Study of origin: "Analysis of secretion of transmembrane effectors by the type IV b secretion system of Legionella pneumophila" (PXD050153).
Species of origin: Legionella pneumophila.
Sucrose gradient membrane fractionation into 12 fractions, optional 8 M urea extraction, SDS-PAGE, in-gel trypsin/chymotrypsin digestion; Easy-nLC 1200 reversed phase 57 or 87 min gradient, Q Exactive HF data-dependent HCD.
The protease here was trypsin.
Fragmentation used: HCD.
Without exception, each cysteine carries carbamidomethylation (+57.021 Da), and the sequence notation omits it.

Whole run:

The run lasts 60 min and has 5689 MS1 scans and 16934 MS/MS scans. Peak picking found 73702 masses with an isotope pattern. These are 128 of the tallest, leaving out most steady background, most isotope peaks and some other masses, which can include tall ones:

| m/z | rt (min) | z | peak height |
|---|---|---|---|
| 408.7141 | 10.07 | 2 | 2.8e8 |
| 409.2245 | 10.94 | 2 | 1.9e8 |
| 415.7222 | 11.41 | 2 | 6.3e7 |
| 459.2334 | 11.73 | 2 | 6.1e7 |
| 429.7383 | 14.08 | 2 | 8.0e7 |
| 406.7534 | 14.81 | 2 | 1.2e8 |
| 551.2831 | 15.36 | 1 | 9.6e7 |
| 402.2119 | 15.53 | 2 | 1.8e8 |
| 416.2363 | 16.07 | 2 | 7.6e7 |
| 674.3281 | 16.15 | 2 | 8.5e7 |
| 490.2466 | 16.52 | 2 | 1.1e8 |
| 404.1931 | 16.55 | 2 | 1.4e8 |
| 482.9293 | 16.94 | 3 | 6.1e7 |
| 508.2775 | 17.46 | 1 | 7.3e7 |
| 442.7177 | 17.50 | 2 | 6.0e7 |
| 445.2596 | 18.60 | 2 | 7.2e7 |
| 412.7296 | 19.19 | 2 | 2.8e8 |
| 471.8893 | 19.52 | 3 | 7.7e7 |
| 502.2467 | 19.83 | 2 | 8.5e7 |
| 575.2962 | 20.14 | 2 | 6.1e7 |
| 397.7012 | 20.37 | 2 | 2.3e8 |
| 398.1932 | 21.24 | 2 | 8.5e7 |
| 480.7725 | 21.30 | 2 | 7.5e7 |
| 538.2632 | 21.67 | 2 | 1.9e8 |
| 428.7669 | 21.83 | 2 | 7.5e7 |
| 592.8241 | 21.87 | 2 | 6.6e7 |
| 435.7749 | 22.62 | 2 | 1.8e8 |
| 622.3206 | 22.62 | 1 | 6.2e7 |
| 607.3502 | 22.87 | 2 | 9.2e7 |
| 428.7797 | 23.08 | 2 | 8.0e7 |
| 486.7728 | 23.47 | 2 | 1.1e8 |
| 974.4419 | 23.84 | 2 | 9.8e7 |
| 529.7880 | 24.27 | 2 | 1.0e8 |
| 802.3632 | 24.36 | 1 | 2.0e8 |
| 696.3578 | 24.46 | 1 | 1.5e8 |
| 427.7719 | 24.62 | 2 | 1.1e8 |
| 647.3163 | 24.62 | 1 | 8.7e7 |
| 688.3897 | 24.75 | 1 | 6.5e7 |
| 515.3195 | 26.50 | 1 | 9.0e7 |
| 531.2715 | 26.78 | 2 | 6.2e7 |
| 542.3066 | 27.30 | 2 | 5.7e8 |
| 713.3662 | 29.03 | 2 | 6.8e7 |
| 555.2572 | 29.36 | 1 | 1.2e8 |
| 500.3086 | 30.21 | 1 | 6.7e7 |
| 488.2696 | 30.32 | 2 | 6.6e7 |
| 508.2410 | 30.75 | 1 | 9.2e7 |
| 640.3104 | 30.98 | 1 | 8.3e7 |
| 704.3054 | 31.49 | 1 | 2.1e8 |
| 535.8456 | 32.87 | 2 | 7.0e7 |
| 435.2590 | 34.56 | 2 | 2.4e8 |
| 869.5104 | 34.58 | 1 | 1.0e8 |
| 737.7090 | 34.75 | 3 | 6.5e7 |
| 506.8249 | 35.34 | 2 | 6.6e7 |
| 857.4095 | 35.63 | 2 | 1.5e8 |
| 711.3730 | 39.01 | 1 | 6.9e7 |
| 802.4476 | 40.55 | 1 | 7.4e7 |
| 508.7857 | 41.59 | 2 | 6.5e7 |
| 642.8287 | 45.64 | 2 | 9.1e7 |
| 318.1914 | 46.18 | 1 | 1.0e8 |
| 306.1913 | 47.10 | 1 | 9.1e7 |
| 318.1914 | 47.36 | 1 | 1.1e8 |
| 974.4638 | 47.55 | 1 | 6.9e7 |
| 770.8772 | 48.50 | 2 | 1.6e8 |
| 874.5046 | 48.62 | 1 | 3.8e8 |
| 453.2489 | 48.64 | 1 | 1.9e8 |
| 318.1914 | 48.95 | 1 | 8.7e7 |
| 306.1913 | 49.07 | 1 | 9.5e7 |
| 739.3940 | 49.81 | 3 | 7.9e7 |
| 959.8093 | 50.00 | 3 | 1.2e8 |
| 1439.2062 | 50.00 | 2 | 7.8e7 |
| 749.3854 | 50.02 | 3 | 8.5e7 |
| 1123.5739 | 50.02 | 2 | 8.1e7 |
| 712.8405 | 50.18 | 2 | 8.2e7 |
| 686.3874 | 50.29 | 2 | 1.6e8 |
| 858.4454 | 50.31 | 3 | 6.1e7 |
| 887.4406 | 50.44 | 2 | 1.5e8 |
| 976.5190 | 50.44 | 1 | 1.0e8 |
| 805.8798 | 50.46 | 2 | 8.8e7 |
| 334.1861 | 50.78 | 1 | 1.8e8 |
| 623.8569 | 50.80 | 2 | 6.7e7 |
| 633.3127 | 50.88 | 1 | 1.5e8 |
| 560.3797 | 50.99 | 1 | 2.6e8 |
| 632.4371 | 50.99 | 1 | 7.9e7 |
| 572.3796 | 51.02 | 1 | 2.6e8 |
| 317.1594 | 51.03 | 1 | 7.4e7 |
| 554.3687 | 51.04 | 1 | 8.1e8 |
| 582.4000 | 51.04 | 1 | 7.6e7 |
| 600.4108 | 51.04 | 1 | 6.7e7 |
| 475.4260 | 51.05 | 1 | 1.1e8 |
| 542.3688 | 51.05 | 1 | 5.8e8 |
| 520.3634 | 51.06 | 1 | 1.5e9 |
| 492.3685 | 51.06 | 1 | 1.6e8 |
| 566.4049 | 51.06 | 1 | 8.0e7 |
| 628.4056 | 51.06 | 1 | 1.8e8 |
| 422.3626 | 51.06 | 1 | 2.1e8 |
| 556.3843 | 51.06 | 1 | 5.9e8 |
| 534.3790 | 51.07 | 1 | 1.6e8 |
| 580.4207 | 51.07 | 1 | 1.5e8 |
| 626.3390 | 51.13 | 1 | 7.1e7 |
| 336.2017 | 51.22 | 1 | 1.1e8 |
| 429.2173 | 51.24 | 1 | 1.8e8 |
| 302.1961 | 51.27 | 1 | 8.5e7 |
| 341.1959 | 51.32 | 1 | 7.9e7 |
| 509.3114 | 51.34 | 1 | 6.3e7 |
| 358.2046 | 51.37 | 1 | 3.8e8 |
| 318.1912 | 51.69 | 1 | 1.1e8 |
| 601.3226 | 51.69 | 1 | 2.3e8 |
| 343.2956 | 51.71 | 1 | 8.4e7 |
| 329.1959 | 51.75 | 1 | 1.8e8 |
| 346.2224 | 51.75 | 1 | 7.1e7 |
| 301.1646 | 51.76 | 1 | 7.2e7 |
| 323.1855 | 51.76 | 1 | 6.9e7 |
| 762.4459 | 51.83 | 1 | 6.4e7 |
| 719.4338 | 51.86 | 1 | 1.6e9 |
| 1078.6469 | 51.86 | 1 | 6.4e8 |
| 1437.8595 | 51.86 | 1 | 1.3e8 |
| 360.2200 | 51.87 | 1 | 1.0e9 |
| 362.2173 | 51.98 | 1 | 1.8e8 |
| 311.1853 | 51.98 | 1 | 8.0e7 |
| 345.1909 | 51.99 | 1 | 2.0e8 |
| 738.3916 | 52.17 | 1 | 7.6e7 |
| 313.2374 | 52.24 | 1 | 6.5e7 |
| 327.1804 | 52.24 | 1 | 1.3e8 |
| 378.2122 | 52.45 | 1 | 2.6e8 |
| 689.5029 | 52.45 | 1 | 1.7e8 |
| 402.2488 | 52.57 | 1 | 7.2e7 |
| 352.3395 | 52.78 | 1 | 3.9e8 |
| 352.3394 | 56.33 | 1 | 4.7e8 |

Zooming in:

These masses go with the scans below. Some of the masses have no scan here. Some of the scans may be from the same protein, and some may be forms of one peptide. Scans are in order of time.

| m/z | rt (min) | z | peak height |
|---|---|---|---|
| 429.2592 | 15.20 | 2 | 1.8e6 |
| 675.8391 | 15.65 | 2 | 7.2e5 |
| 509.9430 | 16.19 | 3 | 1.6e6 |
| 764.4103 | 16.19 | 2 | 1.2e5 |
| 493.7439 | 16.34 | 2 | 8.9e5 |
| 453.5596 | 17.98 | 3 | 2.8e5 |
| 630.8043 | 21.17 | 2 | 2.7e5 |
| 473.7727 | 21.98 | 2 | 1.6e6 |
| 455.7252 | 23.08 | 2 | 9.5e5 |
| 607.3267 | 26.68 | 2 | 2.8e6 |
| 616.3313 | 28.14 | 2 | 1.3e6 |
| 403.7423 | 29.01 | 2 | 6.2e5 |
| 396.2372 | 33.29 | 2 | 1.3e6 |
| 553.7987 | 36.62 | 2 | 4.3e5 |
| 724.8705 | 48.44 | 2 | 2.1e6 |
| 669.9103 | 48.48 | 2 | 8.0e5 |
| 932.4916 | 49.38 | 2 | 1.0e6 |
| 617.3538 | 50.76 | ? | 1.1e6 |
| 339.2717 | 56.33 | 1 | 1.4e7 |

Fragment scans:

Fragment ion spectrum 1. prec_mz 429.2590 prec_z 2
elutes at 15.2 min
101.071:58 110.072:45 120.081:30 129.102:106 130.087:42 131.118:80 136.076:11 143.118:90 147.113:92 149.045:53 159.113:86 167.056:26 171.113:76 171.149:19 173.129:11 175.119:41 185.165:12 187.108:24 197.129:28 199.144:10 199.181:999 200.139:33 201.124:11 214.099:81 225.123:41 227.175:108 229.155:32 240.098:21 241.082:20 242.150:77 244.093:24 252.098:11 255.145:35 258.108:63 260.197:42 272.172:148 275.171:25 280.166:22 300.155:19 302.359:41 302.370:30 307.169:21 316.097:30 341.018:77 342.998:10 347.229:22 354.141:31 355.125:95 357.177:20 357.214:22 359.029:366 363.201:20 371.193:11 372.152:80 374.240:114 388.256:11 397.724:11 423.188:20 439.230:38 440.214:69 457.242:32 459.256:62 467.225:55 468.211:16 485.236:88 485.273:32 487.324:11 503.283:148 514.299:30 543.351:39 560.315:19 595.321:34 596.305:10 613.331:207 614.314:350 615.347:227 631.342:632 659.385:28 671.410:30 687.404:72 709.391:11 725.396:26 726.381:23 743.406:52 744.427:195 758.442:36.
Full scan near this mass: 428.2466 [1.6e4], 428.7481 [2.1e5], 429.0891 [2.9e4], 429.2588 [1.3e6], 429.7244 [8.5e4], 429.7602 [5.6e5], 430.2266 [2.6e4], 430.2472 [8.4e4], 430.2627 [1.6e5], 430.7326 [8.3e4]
What each peak is: 147.113 [y1 +K]; 260.197 [y2 +I]; 374.240 [y3 +N]; 503.283 [y4 +E]; 631.342 [y5 +Q]; 744.427 [y6 +I]; 227.175 [b2 +LI]; 129.102 [y1-H2O]; 130.087 [y1-NH3]; 357.214 [y3-NH3]; 485.273 [y4-H2O]; 613.331 [y5-H2O]; 614.314 [y5-NH3]; 307.169 [y5-H2O(2+)]; 199.181 [a2]; 240.098 [QE-H2O internal]; 244.093 [EN internal]; 258.108 [QE internal]; 354.141 [QEN-H2O internal]; 357.177 [ENI internal]; 372.152 [QEN internal]; 485.236 [IQEN internal]; 101.071 [Q immonium]
Leading candidate: LIQENIK
Probability: 0.99
Probable second peptide in the scan: VAAEVIAGK, 2+, precursor 429.26. Ions: 171.113 [b2]; 242.150 [b3]; 275.171 [y3]; 371.193 [b4]; 388.256 [y4]; 487.324 [y5]; 687.404 [y7]; 758.442 [y8]

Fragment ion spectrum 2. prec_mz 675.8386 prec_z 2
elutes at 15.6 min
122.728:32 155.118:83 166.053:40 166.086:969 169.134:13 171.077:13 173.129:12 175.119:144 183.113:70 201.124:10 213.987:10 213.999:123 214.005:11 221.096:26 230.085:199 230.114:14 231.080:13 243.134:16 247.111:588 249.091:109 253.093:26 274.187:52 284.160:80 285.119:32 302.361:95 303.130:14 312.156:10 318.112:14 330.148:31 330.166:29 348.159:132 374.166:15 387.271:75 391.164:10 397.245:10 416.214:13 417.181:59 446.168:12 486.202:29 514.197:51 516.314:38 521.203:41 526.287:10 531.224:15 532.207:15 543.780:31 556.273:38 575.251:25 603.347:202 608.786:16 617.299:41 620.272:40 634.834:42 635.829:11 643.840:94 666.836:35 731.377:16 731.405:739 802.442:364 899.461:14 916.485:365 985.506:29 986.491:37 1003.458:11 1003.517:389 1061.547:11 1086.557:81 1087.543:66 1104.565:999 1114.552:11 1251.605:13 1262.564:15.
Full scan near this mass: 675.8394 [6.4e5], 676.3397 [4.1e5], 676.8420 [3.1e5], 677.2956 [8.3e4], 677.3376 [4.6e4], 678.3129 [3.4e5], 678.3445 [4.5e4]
What each peak is: 175.119 [y1 +R]; 274.187 [y2 +V]; 387.271 [y3 +L]; 516.314 [y4 +E]; 603.347 [y5 +S]; 731.405 [y7 +GA]; 802.442 [y8 +A]; 916.485 [y9 +N]; 1003.517 [y10 +S]; 1104.565 [y11 +T]; 1251.605 [y12 +M[Oxidation]]; 247.111 [b2 +VM[Oxidation]]; 348.159 [b3 +T]; 620.272 [b6 +SNA]; 899.461 [y9-NH3]; 985.506 [y10-H2O]; 986.491 [y10-NH3]; 1086.557 [y11-H2O]; 1087.543 [y11-NH3]; 543.780 [y11-H2O(2+)]; 617.299 [y12-H2O(2+)]; 183.113 [b2-CH4SO]; 284.160 [b3-CH4SO]; 330.148 [b3-H2O]; 417.181 [b4-H2O]; 531.224 [b5-H2O]; 532.207 [b5-NH3]; 556.273 [b6-CH4SO]; 643.840 [precursor-CH4SO(2+)]; 666.836 [precursor-H2O(2+)]; 221.096 [M[Oxidation]T-CO internal]; 231.080 [M[Oxidation]T-H2O internal]; 243.134 [EL internal]; 249.091 [M[Oxidation]T internal]; 285.119 [TSN-H2O internal]; 303.130 [TSN internal]; 312.156 [SEL-H2O internal]; 330.166 [SEL internal]; 374.166 [TSNA internal]
Leading candidate: VM[Oxidation]TSNAGASELVR
Probability: 0.50
Next best: VM[Oxidation]TSNAGASEIVR [0.50]

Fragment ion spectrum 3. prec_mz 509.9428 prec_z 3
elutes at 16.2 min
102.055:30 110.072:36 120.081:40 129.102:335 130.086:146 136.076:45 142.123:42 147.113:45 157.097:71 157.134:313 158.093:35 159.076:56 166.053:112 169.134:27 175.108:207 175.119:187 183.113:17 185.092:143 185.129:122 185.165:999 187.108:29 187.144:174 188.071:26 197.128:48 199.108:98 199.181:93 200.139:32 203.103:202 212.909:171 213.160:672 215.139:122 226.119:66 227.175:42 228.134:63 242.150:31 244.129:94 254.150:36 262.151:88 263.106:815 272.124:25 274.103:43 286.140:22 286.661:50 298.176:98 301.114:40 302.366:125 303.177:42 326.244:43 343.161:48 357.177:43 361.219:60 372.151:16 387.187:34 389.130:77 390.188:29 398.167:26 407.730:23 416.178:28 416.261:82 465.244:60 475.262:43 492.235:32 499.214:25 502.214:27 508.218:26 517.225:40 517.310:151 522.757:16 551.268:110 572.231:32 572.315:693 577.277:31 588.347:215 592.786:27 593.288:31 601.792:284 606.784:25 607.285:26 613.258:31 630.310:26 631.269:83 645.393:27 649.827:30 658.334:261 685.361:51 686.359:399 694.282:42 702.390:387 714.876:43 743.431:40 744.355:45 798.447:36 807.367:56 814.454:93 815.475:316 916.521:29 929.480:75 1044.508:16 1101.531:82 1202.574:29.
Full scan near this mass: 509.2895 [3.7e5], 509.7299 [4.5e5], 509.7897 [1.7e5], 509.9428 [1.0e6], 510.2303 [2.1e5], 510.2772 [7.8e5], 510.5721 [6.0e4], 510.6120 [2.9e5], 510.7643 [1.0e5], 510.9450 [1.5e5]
What each peak is: 175.119 [y1 +R]; 262.151 [y2 +S]; 361.219 [y3 +V]; 475.262 [y4 +N]; 572.315 [y5 +P]; 286.661 [y5(2+)]; 686.359 [y6 +N]; 814.454 [y7 +K]; 407.730 [y7(2+)]; 929.480 [y8 +D]; 465.244 [y8(2+)]; 1044.508 [y9 +D]; 522.757 [y9(2+)]; 1101.531 [y10 +G]; 551.268 [y10(2+)]; 1202.574 [y11 +T]; 601.792 [y11(2+)]; 658.334 [y12(2+) +L]; 714.876 [y13(2+) +L]; 213.160 [b2 +VL]; 326.244 [b3 +L]; 158.093 [y1-NH3]; 592.786 [y11-H2O(2+)]; 185.165 [a2]; 159.076 [TG internal]; 187.108 [VS internal]; 187.144 [LT-CO internal]; 197.128 [LT-H2O internal]; 199.181 [LL-CO internal]; 215.139 [LT internal]; 227.175 [LL internal]; 244.129 [DK internal]; 274.103 [TGD internal]; 387.187 [LTGD internal]; 389.130 [TGDD internal]; 416.178 [GDDK internal]; 593.288 [y11-H2O(2+) iso1]
Leading candidate: VLLTGDDKNPNVSR
Probability: 0.99

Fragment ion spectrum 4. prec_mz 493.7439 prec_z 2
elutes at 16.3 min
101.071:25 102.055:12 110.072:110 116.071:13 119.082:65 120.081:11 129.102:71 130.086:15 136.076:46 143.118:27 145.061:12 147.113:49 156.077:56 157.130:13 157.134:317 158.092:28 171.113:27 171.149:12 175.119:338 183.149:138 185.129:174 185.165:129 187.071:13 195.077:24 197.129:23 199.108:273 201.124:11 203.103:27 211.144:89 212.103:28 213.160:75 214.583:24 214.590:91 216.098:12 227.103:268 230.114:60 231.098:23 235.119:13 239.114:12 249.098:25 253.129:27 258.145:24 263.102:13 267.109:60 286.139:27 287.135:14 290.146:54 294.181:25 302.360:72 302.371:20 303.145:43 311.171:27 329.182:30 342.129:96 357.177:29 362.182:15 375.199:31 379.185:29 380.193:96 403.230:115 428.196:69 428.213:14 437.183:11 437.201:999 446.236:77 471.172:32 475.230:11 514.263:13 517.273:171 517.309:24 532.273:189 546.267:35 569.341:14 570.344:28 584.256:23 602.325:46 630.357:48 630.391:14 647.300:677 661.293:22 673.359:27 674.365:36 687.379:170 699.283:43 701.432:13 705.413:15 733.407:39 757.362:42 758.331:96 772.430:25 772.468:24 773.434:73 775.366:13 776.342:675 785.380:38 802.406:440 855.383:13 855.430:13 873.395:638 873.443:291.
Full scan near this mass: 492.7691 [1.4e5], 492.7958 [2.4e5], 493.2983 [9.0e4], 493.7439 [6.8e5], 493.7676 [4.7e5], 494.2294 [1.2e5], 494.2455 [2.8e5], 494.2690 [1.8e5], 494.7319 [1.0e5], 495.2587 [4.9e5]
What each peak is: 175.119 [y1 +R]; 290.146 [y2 +D]; 403.230 [y3 +L]; 532.273 [y4 +E]; 647.300 [y5 +D]; 776.342 [y6 +E]; 873.395 [y7 +P]; 437.201 [y7(2+)]; 211.144 [b2 +IP]; 584.256 [b5 +EDE]; 158.092 [y1-NH3]; 514.263 [y4-H2O]; 758.331 [y6-H2O]; 855.383 [y7-H2O]; 428.196 [y7-H2O(2+)]; 183.149 [a2]; 199.108 [PE-CO internal]; 227.103 [PE internal]; 342.129 [PED internal]; 471.172 [PEDE internal]; 699.283 [PEDELD internal]; 102.055 [E immonium]
Leading candidate: IPEDELDR
Probability: 0.99
Probable second peptide in the scan: IADGLAAAER, 2+, precursor 493.77. Ions: 185.129 [b2]; 357.177 [b4]; 375.199 [y3]; 446.236 [y4]; 517.273 [y5]; 630.357 [y6]; 687.379 [y7]; 802.406 [y8]; 873.443 [y9]

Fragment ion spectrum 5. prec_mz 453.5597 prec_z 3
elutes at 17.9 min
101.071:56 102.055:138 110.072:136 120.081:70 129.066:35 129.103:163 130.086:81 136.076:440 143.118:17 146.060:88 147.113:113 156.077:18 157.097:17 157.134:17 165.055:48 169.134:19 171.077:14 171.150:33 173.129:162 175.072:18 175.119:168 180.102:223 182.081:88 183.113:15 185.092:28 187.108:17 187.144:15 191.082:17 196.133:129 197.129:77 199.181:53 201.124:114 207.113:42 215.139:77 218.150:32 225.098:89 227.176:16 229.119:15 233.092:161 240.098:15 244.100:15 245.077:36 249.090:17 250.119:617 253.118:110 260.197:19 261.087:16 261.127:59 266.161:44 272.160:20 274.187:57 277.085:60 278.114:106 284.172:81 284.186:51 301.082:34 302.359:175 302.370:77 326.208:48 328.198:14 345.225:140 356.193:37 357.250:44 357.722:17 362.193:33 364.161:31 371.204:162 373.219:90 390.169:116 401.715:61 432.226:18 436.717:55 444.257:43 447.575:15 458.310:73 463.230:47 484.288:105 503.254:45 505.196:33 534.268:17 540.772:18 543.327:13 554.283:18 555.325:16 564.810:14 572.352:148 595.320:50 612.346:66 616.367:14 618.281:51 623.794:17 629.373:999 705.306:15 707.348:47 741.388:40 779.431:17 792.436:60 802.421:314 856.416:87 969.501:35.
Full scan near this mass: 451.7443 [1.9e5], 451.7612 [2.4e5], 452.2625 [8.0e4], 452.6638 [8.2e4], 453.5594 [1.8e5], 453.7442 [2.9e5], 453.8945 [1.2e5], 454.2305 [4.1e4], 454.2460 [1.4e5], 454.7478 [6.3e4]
What each peak is: 147.113 [y1 +K]; 284.172 [y2 +H]; 371.204 [y3 +S]; 484.288 [y4 +L]; 612.346 [y5 +Q]; 741.388 [y6 +E]; 856.416 [y7 +D]; 969.501 [y8 +L]; 261.127 [b2 +IM[Oxidation]]; 390.169 [b3 +E]; 503.254 [b4 +L]; 618.281 [b5 +D]; 129.103 [y1-H2O]; 130.086 [y1-NH3]; 266.161 [y2-H2O]; 595.320 [y5-NH3]; 362.193 [y6-H2O(2+)]; 540.772 [y9-H2O(2+)]; 197.129 [b2-CH4SO]; 554.283 [b5-CH4SO]; 432.226 [precursor-CH4SO(3+)]; 101.071 [Q immonium]; 102.055 [E immonium]; 110.072 [H immonium]
Leading candidate: IM[Oxidation]ELDEQLSHK
Probability: 0.99

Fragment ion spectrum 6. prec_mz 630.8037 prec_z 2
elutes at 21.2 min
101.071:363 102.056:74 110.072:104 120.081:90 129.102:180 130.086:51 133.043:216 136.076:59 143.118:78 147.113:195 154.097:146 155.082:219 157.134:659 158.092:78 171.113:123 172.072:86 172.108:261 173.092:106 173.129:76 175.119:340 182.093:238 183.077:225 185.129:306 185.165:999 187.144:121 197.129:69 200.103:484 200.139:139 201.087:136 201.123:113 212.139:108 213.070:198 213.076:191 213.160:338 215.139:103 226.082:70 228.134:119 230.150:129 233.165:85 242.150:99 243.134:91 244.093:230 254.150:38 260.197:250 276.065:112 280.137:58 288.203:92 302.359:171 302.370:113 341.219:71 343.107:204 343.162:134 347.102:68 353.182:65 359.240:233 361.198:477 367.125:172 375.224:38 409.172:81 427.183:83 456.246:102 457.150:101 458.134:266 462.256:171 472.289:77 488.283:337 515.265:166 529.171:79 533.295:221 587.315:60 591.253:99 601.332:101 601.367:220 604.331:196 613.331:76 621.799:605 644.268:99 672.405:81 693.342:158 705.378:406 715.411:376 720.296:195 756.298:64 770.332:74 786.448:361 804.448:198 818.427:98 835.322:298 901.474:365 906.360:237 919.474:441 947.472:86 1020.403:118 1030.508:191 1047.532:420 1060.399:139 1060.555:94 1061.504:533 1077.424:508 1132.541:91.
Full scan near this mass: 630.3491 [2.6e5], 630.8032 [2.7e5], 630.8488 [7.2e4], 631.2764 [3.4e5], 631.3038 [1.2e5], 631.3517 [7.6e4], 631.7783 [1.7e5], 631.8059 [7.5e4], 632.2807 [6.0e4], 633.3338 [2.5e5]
What each peak is: 175.119 [y1 +R]; 288.203 [y2 +L]; 359.240 [y3 +A]; 488.283 [y4 +E]; 601.367 [y5 +I]; 715.411 [y6 +N]; 786.448 [y7 +A]; 901.474 [y8 +D]; 1061.504 [y9 +C]; 1132.541 [y10 +A]; 200.103 [b2 +QA]; 158.092 [y1-NH3]; 182.093 [b2-H2O]; 183.077 [b2-NH3]; 343.107 [b3-NH3]; 457.150 [b4-H2O]; 458.134 [b4-NH3]; 529.171 [b5-NH3]; 756.298 [b7-NH3]; 101.071 [a1]; 172.108 [a2]; 621.799 [precursor-H2O(2+)]; 347.102 [ACD internal]; 102.056 [E immonium]; 133.043 [C(cam) immonium]
Leading candidate: QACDANIEALR
Probability: 0.99

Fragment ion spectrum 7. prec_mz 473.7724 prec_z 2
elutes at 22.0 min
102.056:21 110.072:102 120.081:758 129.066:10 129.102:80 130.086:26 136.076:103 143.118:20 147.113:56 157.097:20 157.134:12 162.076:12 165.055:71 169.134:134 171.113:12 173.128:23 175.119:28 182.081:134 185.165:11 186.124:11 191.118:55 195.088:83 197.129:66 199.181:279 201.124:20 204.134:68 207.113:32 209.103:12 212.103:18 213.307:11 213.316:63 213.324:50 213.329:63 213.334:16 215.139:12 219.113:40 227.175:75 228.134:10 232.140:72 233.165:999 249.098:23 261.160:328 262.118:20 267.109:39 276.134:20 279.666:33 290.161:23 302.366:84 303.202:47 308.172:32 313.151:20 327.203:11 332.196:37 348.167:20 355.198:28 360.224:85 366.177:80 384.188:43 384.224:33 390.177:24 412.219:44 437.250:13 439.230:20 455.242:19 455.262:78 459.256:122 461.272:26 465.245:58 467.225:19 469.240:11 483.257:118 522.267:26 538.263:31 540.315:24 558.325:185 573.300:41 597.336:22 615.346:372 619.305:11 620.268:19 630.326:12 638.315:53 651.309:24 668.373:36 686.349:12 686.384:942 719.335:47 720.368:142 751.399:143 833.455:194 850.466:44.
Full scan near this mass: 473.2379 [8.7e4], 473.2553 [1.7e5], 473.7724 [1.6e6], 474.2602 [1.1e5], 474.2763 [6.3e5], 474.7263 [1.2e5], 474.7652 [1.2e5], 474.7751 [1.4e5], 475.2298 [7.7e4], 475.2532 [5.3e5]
What each peak is: 147.113 [y1 +K]; 204.134 [y2 +G]; 303.202 [y3 +V]; 360.224 [y4 +G]; 461.272 [y5 +T]; 558.325 [y6 +P]; 279.666 [y6(2+)]; 615.346 [y7 +G]; 686.384 [y8 +A]; 833.455 [y9 +F]; 261.160 [b2 +LF]; 332.196 [b3 +A]; 129.102 [y1-H2O]; 130.086 [y1-NH3]; 186.124 [y2-H2O]; 540.315 [y6-H2O]; 597.336 [y7-H2O]; 668.373 [y8-H2O]; 233.165 [a2]; 129.066 [AG internal]; 157.097 [GV internal]; 191.118 [FA-CO internal]; 219.113 [FA internal]; 276.134 [FAG internal]; 313.151 [GPTG internal]; 355.198 [PTGV internal]; 412.219 [PTGVG internal]; 120.081 [F immonium]
Leading candidate: LFAGPTGVGK
Probability: 0.99

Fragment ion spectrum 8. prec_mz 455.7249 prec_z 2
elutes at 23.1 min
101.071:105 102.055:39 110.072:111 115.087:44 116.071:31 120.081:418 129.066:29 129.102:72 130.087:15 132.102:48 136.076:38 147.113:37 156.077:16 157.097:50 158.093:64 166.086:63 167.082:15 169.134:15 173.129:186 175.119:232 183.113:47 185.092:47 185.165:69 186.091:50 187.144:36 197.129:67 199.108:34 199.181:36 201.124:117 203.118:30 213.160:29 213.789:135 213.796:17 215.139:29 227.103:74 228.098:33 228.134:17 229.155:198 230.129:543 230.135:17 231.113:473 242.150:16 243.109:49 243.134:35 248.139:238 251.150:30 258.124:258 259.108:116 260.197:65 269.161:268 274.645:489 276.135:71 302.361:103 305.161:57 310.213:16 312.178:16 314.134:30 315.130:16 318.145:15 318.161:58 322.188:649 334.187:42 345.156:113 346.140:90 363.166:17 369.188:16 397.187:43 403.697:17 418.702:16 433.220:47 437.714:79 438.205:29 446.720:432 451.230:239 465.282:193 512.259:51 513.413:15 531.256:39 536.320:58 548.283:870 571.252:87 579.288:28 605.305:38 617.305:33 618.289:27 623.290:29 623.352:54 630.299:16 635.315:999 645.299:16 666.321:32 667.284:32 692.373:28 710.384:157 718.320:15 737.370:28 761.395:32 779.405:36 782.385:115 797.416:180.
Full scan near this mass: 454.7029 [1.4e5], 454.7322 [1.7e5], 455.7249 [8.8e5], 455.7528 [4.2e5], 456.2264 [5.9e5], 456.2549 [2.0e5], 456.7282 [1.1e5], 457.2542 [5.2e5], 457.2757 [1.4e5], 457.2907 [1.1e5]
What each peak is: 175.119 [y1 +R]; 322.188 [y2 +F]; 451.230 [y3 +E]; 548.283 [y4 +P]; 274.645 [y4(2+)]; 635.315 [y5 +S]; 318.161 [y5(2+)]; 782.385 [y6 +F]; 276.135 [b2 +QF]; 363.166 [b3 +S]; 158.093 [y1-NH3]; 305.161 [y2-NH3]; 433.220 [y3-H2O]; 531.256 [y4-NH3]; 617.305 [y5-H2O]; 618.289 [y5-NH3]; 258.124 [b2-H2O]; 259.108 [b2-NH3]; 345.156 [b3-H2O]; 346.140 [b3-NH3]; 571.252 [b5-H2O]; 718.320 [b6-H2O]; 101.071 [a1]; 248.139 [a2]; 446.720 [precursor-H2O(2+)]; 157.097 [SP-CO internal]; 167.082 [SP-H2O internal]; 185.092 [SP internal]; 199.108 [PE-CO internal]; 227.103 [PE internal]; 314.134 [SPE internal]; 102.055 [E immonium]; 120.081 [F immonium]
Leading candidate: QFSPEFR
Probability: 0.99

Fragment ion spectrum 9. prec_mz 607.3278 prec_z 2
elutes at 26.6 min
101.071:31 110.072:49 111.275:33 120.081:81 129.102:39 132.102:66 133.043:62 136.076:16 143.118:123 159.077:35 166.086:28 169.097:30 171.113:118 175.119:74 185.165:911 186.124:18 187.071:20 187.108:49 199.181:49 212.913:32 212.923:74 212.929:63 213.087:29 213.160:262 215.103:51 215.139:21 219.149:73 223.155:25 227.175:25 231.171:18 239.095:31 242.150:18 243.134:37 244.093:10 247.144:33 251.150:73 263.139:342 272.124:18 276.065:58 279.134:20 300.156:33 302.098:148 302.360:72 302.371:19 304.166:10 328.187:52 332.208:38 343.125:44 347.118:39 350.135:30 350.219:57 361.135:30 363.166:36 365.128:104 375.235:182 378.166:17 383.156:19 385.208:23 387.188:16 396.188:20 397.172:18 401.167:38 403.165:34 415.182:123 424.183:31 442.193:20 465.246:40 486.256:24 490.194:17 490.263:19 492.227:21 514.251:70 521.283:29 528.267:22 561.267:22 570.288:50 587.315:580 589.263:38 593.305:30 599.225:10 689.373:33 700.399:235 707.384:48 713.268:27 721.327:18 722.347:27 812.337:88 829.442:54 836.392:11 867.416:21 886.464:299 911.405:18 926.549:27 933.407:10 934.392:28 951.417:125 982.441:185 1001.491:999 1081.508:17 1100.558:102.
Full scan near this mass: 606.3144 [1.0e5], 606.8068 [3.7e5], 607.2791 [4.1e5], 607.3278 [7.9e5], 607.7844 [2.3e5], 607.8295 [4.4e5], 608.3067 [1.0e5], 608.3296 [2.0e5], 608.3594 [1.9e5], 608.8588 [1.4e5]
What each peak is: 175.119 [y1 +R]; 375.235 [y3 +SI]; 490.263 [y4 +D]; 587.315 [y5 +P]; 700.399 [y6 +I]; 829.442 [y7 +E]; 886.464 [y8 +G]; 1001.491 [y9 +D]; 1100.558 [y10 +V]; 213.160 [b2 +IV]; 328.187 [b3 +D]; 385.208 [b4 +G]; 514.251 [b5 +E]; 570.288 [y5-NH3]; 185.165 [a2]; 486.256 [a5]; 159.077 [GE-CO internal]; 187.071 [GE internal]; 187.108 [VD-CO internal]; 213.087 [PD internal]; 215.103 [VD internal]; 215.139 [EI-CO internal]; 243.134 [EI internal]; 272.124 [VDG internal]; 300.156 [GEI internal]; 302.098 [DGE internal]; 401.167 [VDGE internal]; 415.182 [DGEI internal]
Leading candidate: IVDGEIPDSIR
Probability: 0.99

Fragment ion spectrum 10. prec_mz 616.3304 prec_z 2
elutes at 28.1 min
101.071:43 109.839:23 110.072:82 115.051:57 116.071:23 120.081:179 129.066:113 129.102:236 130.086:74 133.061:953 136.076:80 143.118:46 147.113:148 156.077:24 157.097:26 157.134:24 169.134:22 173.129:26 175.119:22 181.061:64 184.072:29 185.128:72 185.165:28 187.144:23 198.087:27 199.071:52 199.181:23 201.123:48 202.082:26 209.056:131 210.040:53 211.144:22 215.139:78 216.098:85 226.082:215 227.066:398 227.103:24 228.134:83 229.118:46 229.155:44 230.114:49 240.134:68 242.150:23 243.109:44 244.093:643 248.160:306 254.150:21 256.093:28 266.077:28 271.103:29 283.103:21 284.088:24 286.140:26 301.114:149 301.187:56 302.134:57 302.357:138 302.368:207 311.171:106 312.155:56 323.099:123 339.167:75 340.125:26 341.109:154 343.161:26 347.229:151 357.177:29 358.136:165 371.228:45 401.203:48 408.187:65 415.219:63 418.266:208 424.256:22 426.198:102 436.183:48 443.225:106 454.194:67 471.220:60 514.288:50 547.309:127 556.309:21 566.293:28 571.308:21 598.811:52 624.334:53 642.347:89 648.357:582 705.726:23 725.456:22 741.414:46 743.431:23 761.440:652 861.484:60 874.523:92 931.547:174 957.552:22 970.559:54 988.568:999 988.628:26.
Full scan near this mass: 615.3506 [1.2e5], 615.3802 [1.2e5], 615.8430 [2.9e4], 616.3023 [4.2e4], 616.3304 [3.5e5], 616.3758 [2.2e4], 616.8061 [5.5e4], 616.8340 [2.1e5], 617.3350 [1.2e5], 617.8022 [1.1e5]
What each peak is: 147.113 [y1 +K]; 248.160 [y2 +T]; 347.229 [y3 +V]; 418.266 [y4 +A]; 547.309 [y5 +E]; 648.357 [y6 +T]; 761.440 [y7 +L]; 874.523 [y8 +L]; 931.547 [y9 +G]; 988.568 [y10 +G]; 244.093 [b2 +DQ]; 301.114 [b3 +G]; 358.136 [b4 +G]; 471.220 [b5 +L]; 129.102 [y1-H2O]; 130.086 [y1-NH3]; 743.431 [y7-H2O]; 970.559 [y10-H2O]; 226.082 [b2-H2O]; 227.066 [b2-NH3]; 283.103 [b3-H2O]; 284.088 [b3-NH3]; 340.125 [b4-H2O]; 341.109 [b4-NH3]; 454.194 [b5-NH3]; 566.293 [b6-H2O]; 216.098 [a2]; 443.225 [a5]; 115.051 [GG internal]; 173.129 [VT-CO internal]; 187.144 [LT-CO internal]; 201.123 [VT internal]; 215.139 [LT internal]; 228.134 [GGL internal]; 243.109 [QGG internal]; 302.134 [TEA internal]; 401.203 [TEAV internal]; 415.219 [LTEA internal]; 101.071 [Q immonium]
Leading candidate: DQGGLLTEAVTK
Probability: 0.99

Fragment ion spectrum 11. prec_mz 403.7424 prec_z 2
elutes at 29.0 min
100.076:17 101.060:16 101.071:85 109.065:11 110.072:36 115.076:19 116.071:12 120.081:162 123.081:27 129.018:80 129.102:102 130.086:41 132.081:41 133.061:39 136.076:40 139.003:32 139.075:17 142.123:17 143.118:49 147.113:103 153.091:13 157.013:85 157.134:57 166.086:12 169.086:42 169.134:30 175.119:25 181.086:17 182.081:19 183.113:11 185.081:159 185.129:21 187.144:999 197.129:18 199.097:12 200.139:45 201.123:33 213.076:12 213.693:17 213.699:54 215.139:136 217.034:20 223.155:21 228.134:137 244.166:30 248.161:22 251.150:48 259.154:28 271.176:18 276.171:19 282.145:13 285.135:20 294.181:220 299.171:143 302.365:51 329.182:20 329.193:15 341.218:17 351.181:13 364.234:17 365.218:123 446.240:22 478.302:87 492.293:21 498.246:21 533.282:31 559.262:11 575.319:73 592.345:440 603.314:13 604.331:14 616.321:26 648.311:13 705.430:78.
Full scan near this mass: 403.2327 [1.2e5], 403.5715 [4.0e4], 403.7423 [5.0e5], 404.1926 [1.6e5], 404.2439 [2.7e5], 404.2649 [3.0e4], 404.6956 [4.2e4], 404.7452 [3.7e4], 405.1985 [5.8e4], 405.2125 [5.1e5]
What each peak is: 147.113 [y1 +K]; 294.181 [y2 +F]; 365.218 [y3 +A]; 478.302 [y4 +L]; 592.345 [y5 +N]; 705.430 [y6 +L]; 215.139 [b2 +TL]; 329.182 [b3 +N]; 129.102 [y1-H2O]; 130.086 [y1-NH3]; 276.171 [y2-H2O]; 575.319 [y5-NH3]; 197.129 [b2-H2O]; 187.144 [a2]; 157.134 [LA-CO internal]; 185.129 [LA internal]; 200.139 [LN-CO internal]; 228.134 [LN internal]; 299.171 [NLA internal]; 341.218 [LNL internal]; 446.240 [NLAF internal]; 120.081 [F immonium]
Leading candidate: TLNLAFK
Probability: 0.99

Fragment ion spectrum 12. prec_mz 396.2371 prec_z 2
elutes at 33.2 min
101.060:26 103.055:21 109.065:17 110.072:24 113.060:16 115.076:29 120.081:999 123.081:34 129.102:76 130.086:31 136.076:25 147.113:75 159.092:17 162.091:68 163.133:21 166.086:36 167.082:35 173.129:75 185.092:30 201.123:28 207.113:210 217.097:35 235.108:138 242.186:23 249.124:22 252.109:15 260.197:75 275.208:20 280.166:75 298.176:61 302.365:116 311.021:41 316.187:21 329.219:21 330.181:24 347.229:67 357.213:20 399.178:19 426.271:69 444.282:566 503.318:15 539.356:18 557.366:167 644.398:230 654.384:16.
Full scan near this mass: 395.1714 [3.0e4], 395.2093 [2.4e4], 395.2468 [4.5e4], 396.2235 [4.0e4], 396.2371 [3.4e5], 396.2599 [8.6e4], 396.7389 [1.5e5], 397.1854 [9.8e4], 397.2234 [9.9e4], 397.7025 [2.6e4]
What each peak is: 147.113 [y1 +K]; 260.197 [y2 +L]; 347.229 [y3 +S]; 444.282 [y4 +P]; 557.366 [y5 +I]; 644.398 [y6 +S]; 235.108 [b2 +FS]; 129.102 [y1-H2O]; 130.086 [y1-NH3]; 242.186 [y2-H2O]; 329.219 [y3-H2O]; 426.271 [y4-H2O]; 539.356 [y5-H2O]; 217.097 [b2-H2O]; 330.181 [b3-H2O]; 207.113 [a2]; 167.082 [PS-H2O internal]; 173.129 [SI-CO internal]; 185.092 [PS internal]; 201.123 [SI internal]; 280.166 [SIP-H2O internal]; 298.176 [SIP internal]; 120.081 [F immonium]
Leading candidate: FSIPSLK
Probability: 0.99

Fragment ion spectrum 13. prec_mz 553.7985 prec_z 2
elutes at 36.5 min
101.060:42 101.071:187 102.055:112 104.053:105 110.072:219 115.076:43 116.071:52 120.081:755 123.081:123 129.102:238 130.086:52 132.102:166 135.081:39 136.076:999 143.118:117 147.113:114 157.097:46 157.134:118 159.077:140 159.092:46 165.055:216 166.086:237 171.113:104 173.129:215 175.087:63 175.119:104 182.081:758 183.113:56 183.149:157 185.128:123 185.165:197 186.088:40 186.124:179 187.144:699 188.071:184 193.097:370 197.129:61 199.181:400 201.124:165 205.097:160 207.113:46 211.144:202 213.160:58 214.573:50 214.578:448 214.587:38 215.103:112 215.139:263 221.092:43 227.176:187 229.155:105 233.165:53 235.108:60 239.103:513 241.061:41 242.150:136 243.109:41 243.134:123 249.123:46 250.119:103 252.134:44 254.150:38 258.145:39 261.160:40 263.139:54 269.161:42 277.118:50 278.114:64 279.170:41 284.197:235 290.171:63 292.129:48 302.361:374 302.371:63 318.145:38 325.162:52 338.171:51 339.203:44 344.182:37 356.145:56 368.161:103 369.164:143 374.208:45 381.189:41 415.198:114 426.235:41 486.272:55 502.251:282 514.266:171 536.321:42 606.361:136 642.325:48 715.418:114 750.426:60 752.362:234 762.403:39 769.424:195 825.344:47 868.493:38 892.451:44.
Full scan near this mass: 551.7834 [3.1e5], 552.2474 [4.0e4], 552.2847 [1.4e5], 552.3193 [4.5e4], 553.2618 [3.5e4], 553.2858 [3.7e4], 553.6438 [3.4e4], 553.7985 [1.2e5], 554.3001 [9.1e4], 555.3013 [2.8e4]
What each peak is: 182.081 [y1 +Y]; 239.103 [y2 +G]; 338.171 [y3 +V]; 752.362 [y7]; 227.176 [b2 +LI]; 284.197 [b3 +G]; 606.361 [b7]; 769.424 [b8 +Y]; 868.493 [b9 +V]; 221.092 [y2-H2O]; 199.181 [a2]; 242.150 [IGA internal]; 252.134 [PPG internal]; 318.145 [PGY internal]; 339.203 [IGAP internal]; 415.198 [PPGY internal]; 514.266 [PPGYV internal]; 136.076 [Y immonium]
Leading candidate: LIGAPPGYVGY
Probability: 0.99

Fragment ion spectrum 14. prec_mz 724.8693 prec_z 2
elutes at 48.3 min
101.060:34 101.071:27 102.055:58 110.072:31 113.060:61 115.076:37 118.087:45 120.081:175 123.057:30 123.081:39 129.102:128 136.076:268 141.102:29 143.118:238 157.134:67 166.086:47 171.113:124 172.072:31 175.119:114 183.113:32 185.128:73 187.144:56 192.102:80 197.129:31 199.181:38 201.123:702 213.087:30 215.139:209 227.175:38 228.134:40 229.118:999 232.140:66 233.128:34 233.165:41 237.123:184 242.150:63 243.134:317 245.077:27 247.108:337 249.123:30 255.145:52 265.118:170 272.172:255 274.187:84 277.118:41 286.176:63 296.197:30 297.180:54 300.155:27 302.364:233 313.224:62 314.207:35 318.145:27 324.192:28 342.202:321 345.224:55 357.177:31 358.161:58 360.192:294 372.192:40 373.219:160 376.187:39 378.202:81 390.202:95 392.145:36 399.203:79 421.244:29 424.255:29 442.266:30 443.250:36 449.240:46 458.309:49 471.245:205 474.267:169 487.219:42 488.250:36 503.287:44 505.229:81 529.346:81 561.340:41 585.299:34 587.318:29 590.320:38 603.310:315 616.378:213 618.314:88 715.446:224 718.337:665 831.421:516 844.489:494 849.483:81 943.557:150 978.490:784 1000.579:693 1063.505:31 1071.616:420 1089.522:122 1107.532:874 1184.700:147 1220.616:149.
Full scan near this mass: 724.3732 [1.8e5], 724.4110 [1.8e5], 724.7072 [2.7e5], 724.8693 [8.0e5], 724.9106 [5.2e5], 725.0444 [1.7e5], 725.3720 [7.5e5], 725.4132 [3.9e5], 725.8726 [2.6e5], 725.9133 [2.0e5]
What each peak is: 175.119 [y1 +R]; 272.172 [y2 +P]; 373.219 [y3 +T]; 474.267 [y4 +T]; 603.310 [y5 +E]; 718.337 [y6 +D]; 831.421 [y7 +I]; 978.490 [y8 +F]; 1107.532 [y9 +E]; 1220.616 [y10 +I]; 229.118 [b2 +DL]; 342.202 [b3 +I]; 471.245 [b4 +E]; 618.314 [b5 +F]; 255.145 [y2-NH3]; 585.299 [y5-H2O]; 1089.522 [y9-H2O]; 324.192 [b3-H2O]; 201.123 [a2]; 314.207 [a3]; 443.250 [a4]; 590.320 [a5]; 199.181 [LI-CO internal]; 215.139 [IE-CO internal]; 227.175 [LI internal]; 243.134 [IE internal]; 245.077 [DE internal]; 249.123 [EF-CO internal]; 277.118 [EF internal]; 300.155 [TTP internal]; 358.161 [IDE internal]; 372.192 [IEF-H2O internal]; 376.187 [FID internal]; 390.202 [IEF internal]; 503.287 [LIEF internal]; 505.229 [EFID internal]; 102.055 [E immonium]; 120.081 [F immonium]
Leading candidate: DLIEFIDETTPR
Probability: 0.99
Probable second peptide in the scan: YTLAGVEVSALLGR, 2+, precursor 724.91. Ions: 232.140 [y2]; 265.118 [b2]; 345.224 [y3]; 378.202 [b3]; 449.240 [b4]; 458.309 [y4]; 529.346 [y5]; 616.378 [y6]; 715.446 [y7]; 844.489 [y8]; 943.557 [y9]; 1000.579 [y10]; 1071.616 [y11]; 1184.700 [y12]

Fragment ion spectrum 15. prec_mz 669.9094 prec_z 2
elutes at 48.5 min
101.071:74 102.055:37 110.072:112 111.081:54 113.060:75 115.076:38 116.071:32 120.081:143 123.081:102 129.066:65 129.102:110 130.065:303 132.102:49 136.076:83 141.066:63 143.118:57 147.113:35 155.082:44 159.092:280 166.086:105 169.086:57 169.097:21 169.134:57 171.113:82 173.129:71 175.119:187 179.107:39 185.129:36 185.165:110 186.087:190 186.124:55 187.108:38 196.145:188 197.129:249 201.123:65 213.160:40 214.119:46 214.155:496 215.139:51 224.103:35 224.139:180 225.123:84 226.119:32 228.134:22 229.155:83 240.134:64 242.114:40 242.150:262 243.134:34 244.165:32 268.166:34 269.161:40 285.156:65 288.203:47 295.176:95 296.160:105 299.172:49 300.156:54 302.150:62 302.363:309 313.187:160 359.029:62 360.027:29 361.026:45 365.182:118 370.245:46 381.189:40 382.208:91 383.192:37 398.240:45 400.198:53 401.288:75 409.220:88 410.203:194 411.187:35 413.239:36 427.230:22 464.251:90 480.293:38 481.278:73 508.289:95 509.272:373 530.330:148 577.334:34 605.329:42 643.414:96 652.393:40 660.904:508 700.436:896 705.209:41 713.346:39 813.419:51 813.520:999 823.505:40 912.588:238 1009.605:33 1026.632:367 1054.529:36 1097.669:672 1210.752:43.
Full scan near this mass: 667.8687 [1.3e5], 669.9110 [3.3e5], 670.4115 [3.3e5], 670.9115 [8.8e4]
What each peak is: 175.119 [y1 +R]; 288.203 [y2 +L]; 401.288 [y3 +L]; 530.330 [y4 +E]; 643.414 [y5 +I]; 700.436 [y6 +G]; 813.520 [y7 +L]; 912.588 [y8 +V]; 1026.632 [y9 +N]; 1097.669 [y10 +A]; 1210.752 [y11 +L]; 242.150 [b2 +QL]; 313.187 [b3 +A]; 427.230 [b4 +N]; 1009.605 [y9-NH3]; 224.139 [b2-H2O]; 225.123 [b2-NH3]; 295.176 [b3-H2O]; 296.160 [b3-NH3]; 409.220 [b4-H2O]; 410.203 [b4-NH3]; 508.289 [b5-H2O]; 509.272 [b5-NH3]; 101.071 [a1]; 214.155 [a2]; 660.904 [precursor-H2O(2+)]; 143.118 [LG-CO internal]; 171.113 [LG internal]; 185.129 [LA internal]; 185.165 [VL-CO internal]; 186.087 [AN internal]; 186.124 [NV-CO internal]; 213.160 [VL internal]; 214.119 [NV internal]; 215.139 [IE-CO internal]; 243.134 [IE internal]; 285.156 [ANV internal]; 299.172 [LAN internal]; 300.156 [GIE internal]; 398.240 [LANV internal]; 413.239 [LGIE internal]; 102.055 [E immonium]
Leading candidate: QLANVLGIELLR
Probability: 0.99

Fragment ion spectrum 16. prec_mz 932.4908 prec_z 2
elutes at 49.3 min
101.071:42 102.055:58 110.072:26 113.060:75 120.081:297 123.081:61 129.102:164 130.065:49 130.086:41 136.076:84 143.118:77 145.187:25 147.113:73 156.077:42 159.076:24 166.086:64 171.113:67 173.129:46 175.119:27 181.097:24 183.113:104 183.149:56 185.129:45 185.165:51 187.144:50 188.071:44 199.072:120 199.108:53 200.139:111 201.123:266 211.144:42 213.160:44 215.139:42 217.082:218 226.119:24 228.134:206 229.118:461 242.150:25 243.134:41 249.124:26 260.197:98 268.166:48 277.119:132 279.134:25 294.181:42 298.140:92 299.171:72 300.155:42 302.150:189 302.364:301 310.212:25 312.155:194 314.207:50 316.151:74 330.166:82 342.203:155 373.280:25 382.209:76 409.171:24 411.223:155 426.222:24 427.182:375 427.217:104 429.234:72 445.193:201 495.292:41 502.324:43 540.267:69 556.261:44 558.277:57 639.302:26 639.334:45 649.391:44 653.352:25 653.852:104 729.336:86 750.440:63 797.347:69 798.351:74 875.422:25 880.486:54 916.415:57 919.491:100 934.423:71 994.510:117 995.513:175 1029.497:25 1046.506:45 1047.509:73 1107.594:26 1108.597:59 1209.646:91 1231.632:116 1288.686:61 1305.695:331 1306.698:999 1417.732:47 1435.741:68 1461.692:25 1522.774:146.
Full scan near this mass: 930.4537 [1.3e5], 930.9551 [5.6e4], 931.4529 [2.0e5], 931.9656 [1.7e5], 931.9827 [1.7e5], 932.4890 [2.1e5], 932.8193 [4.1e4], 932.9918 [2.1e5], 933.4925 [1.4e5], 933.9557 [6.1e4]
What each peak is: 147.113 [y1 +K]; 260.197 [y2 +L]; 373.280 [y3 +I]; 502.324 [y4 +E]; 649.391 [y5 +F]; 750.440 [y6 +T]; 994.510 [y8 +DE]; 1107.594 [y9 +I]; 1305.695 [y11 +PT]; 653.352 [y11(2+)]; 229.118 [b2 +ID]; 342.203 [b3 +I]; 429.234 [b4 +S]; 558.277 [b5 +E]; 129.102 [y1-H2O]; 130.086 [y1-NH3]; 411.223 [b4-H2O]; 540.267 [b5-H2O]; 201.123 [a2]; 314.207 [a3]; 298.140 [DIS-H2O internal]; 312.155 [ISE-H2O internal]; 316.151 [DIS internal]; 330.166 [ISE internal]; 427.217 [ISEP internal]; 445.193 [DISE internal]; 556.261 [PTIDE internal]; 102.055 [E immonium]; 120.081 [F immonium]; 653.852 [y11(2+) iso1]; 995.513 [y8 iso1]; 1108.597 [y9 iso1]; 1306.698 [y11 iso1]
Leading candidate: IDISEPTIDETFEILK selected as M+1
Probability: 0.99

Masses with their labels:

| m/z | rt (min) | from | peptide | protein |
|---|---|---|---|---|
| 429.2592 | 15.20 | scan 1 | LIQENIK | ATP binding protease component ClpA (Q5ZXB4) |
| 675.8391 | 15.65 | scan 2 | VM[Oxidation]TSNAGASELVR (I or L uncertain) | ATP binding protease component ClpA (Q5ZXB4) |
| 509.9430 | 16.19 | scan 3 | VLLTGDDKNPNVSR | nuoM |
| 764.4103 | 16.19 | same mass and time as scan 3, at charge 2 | VLLTGDDKNPNVSR | nuoM |
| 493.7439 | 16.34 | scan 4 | IPEDELDR | ATP binding protease component ClpA (Q5ZXB4) |
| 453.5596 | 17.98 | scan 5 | IM[Oxidation]ELDEQLSHK | ATP binding protease component ClpA (Q5ZXB4) |
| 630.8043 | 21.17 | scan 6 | QACDANIEALR | ATP binding protease component ClpA (Q5ZXB4) |
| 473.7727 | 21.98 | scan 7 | LFAGPTGVGK | ATP binding protease component ClpA (Q5ZXB4) |
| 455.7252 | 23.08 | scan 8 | QFSPEFR | ATP binding protease component ClpA (Q5ZXB4) |
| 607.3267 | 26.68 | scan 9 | IVDGEIPDSIR | ATP binding protease component ClpA (Q5ZXB4) |
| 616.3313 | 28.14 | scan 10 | DQGGLLTEAVTK | ATP binding protease component ClpA (Q5ZXB4) |
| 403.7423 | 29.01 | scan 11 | TLNLAFK | ATP binding protease component ClpA (Q5ZXB4) |
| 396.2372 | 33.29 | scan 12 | FSIPSLK | ATP binding protease component ClpA (Q5ZXB4) |
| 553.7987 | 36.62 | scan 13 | LIGAPPGYVGY | ATP binding protease component ClpA (Q5ZXB4) |
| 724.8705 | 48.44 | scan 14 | DLIEFIDETTPR | ATP binding protease component ClpA (Q5ZXB4) |
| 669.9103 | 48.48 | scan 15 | QLANVLGIELLR | ATP binding protease component ClpA (Q5ZXB4) |
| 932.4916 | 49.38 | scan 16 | IDISEPTIDETFEILK selected as M+1 | ATP binding protease component ClpA (Q5ZXB4) |
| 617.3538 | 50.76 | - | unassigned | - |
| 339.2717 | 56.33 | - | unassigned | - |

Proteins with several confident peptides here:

- Scans 1, 2, 4, 5, 6, 7, 8, 9, 10, 11, 12, 13, 14, 15 and 16: 15 peptides of ATP binding protease component ClpA (cl, Q5ZXB4). These scans cover residues 11-17, 47-57, 59-78, 236-246, 349-364, 378-384, 497-506, 512-523, 538-560, 607-619, 640-646, 671-681 and 712-718 of its 757 residues.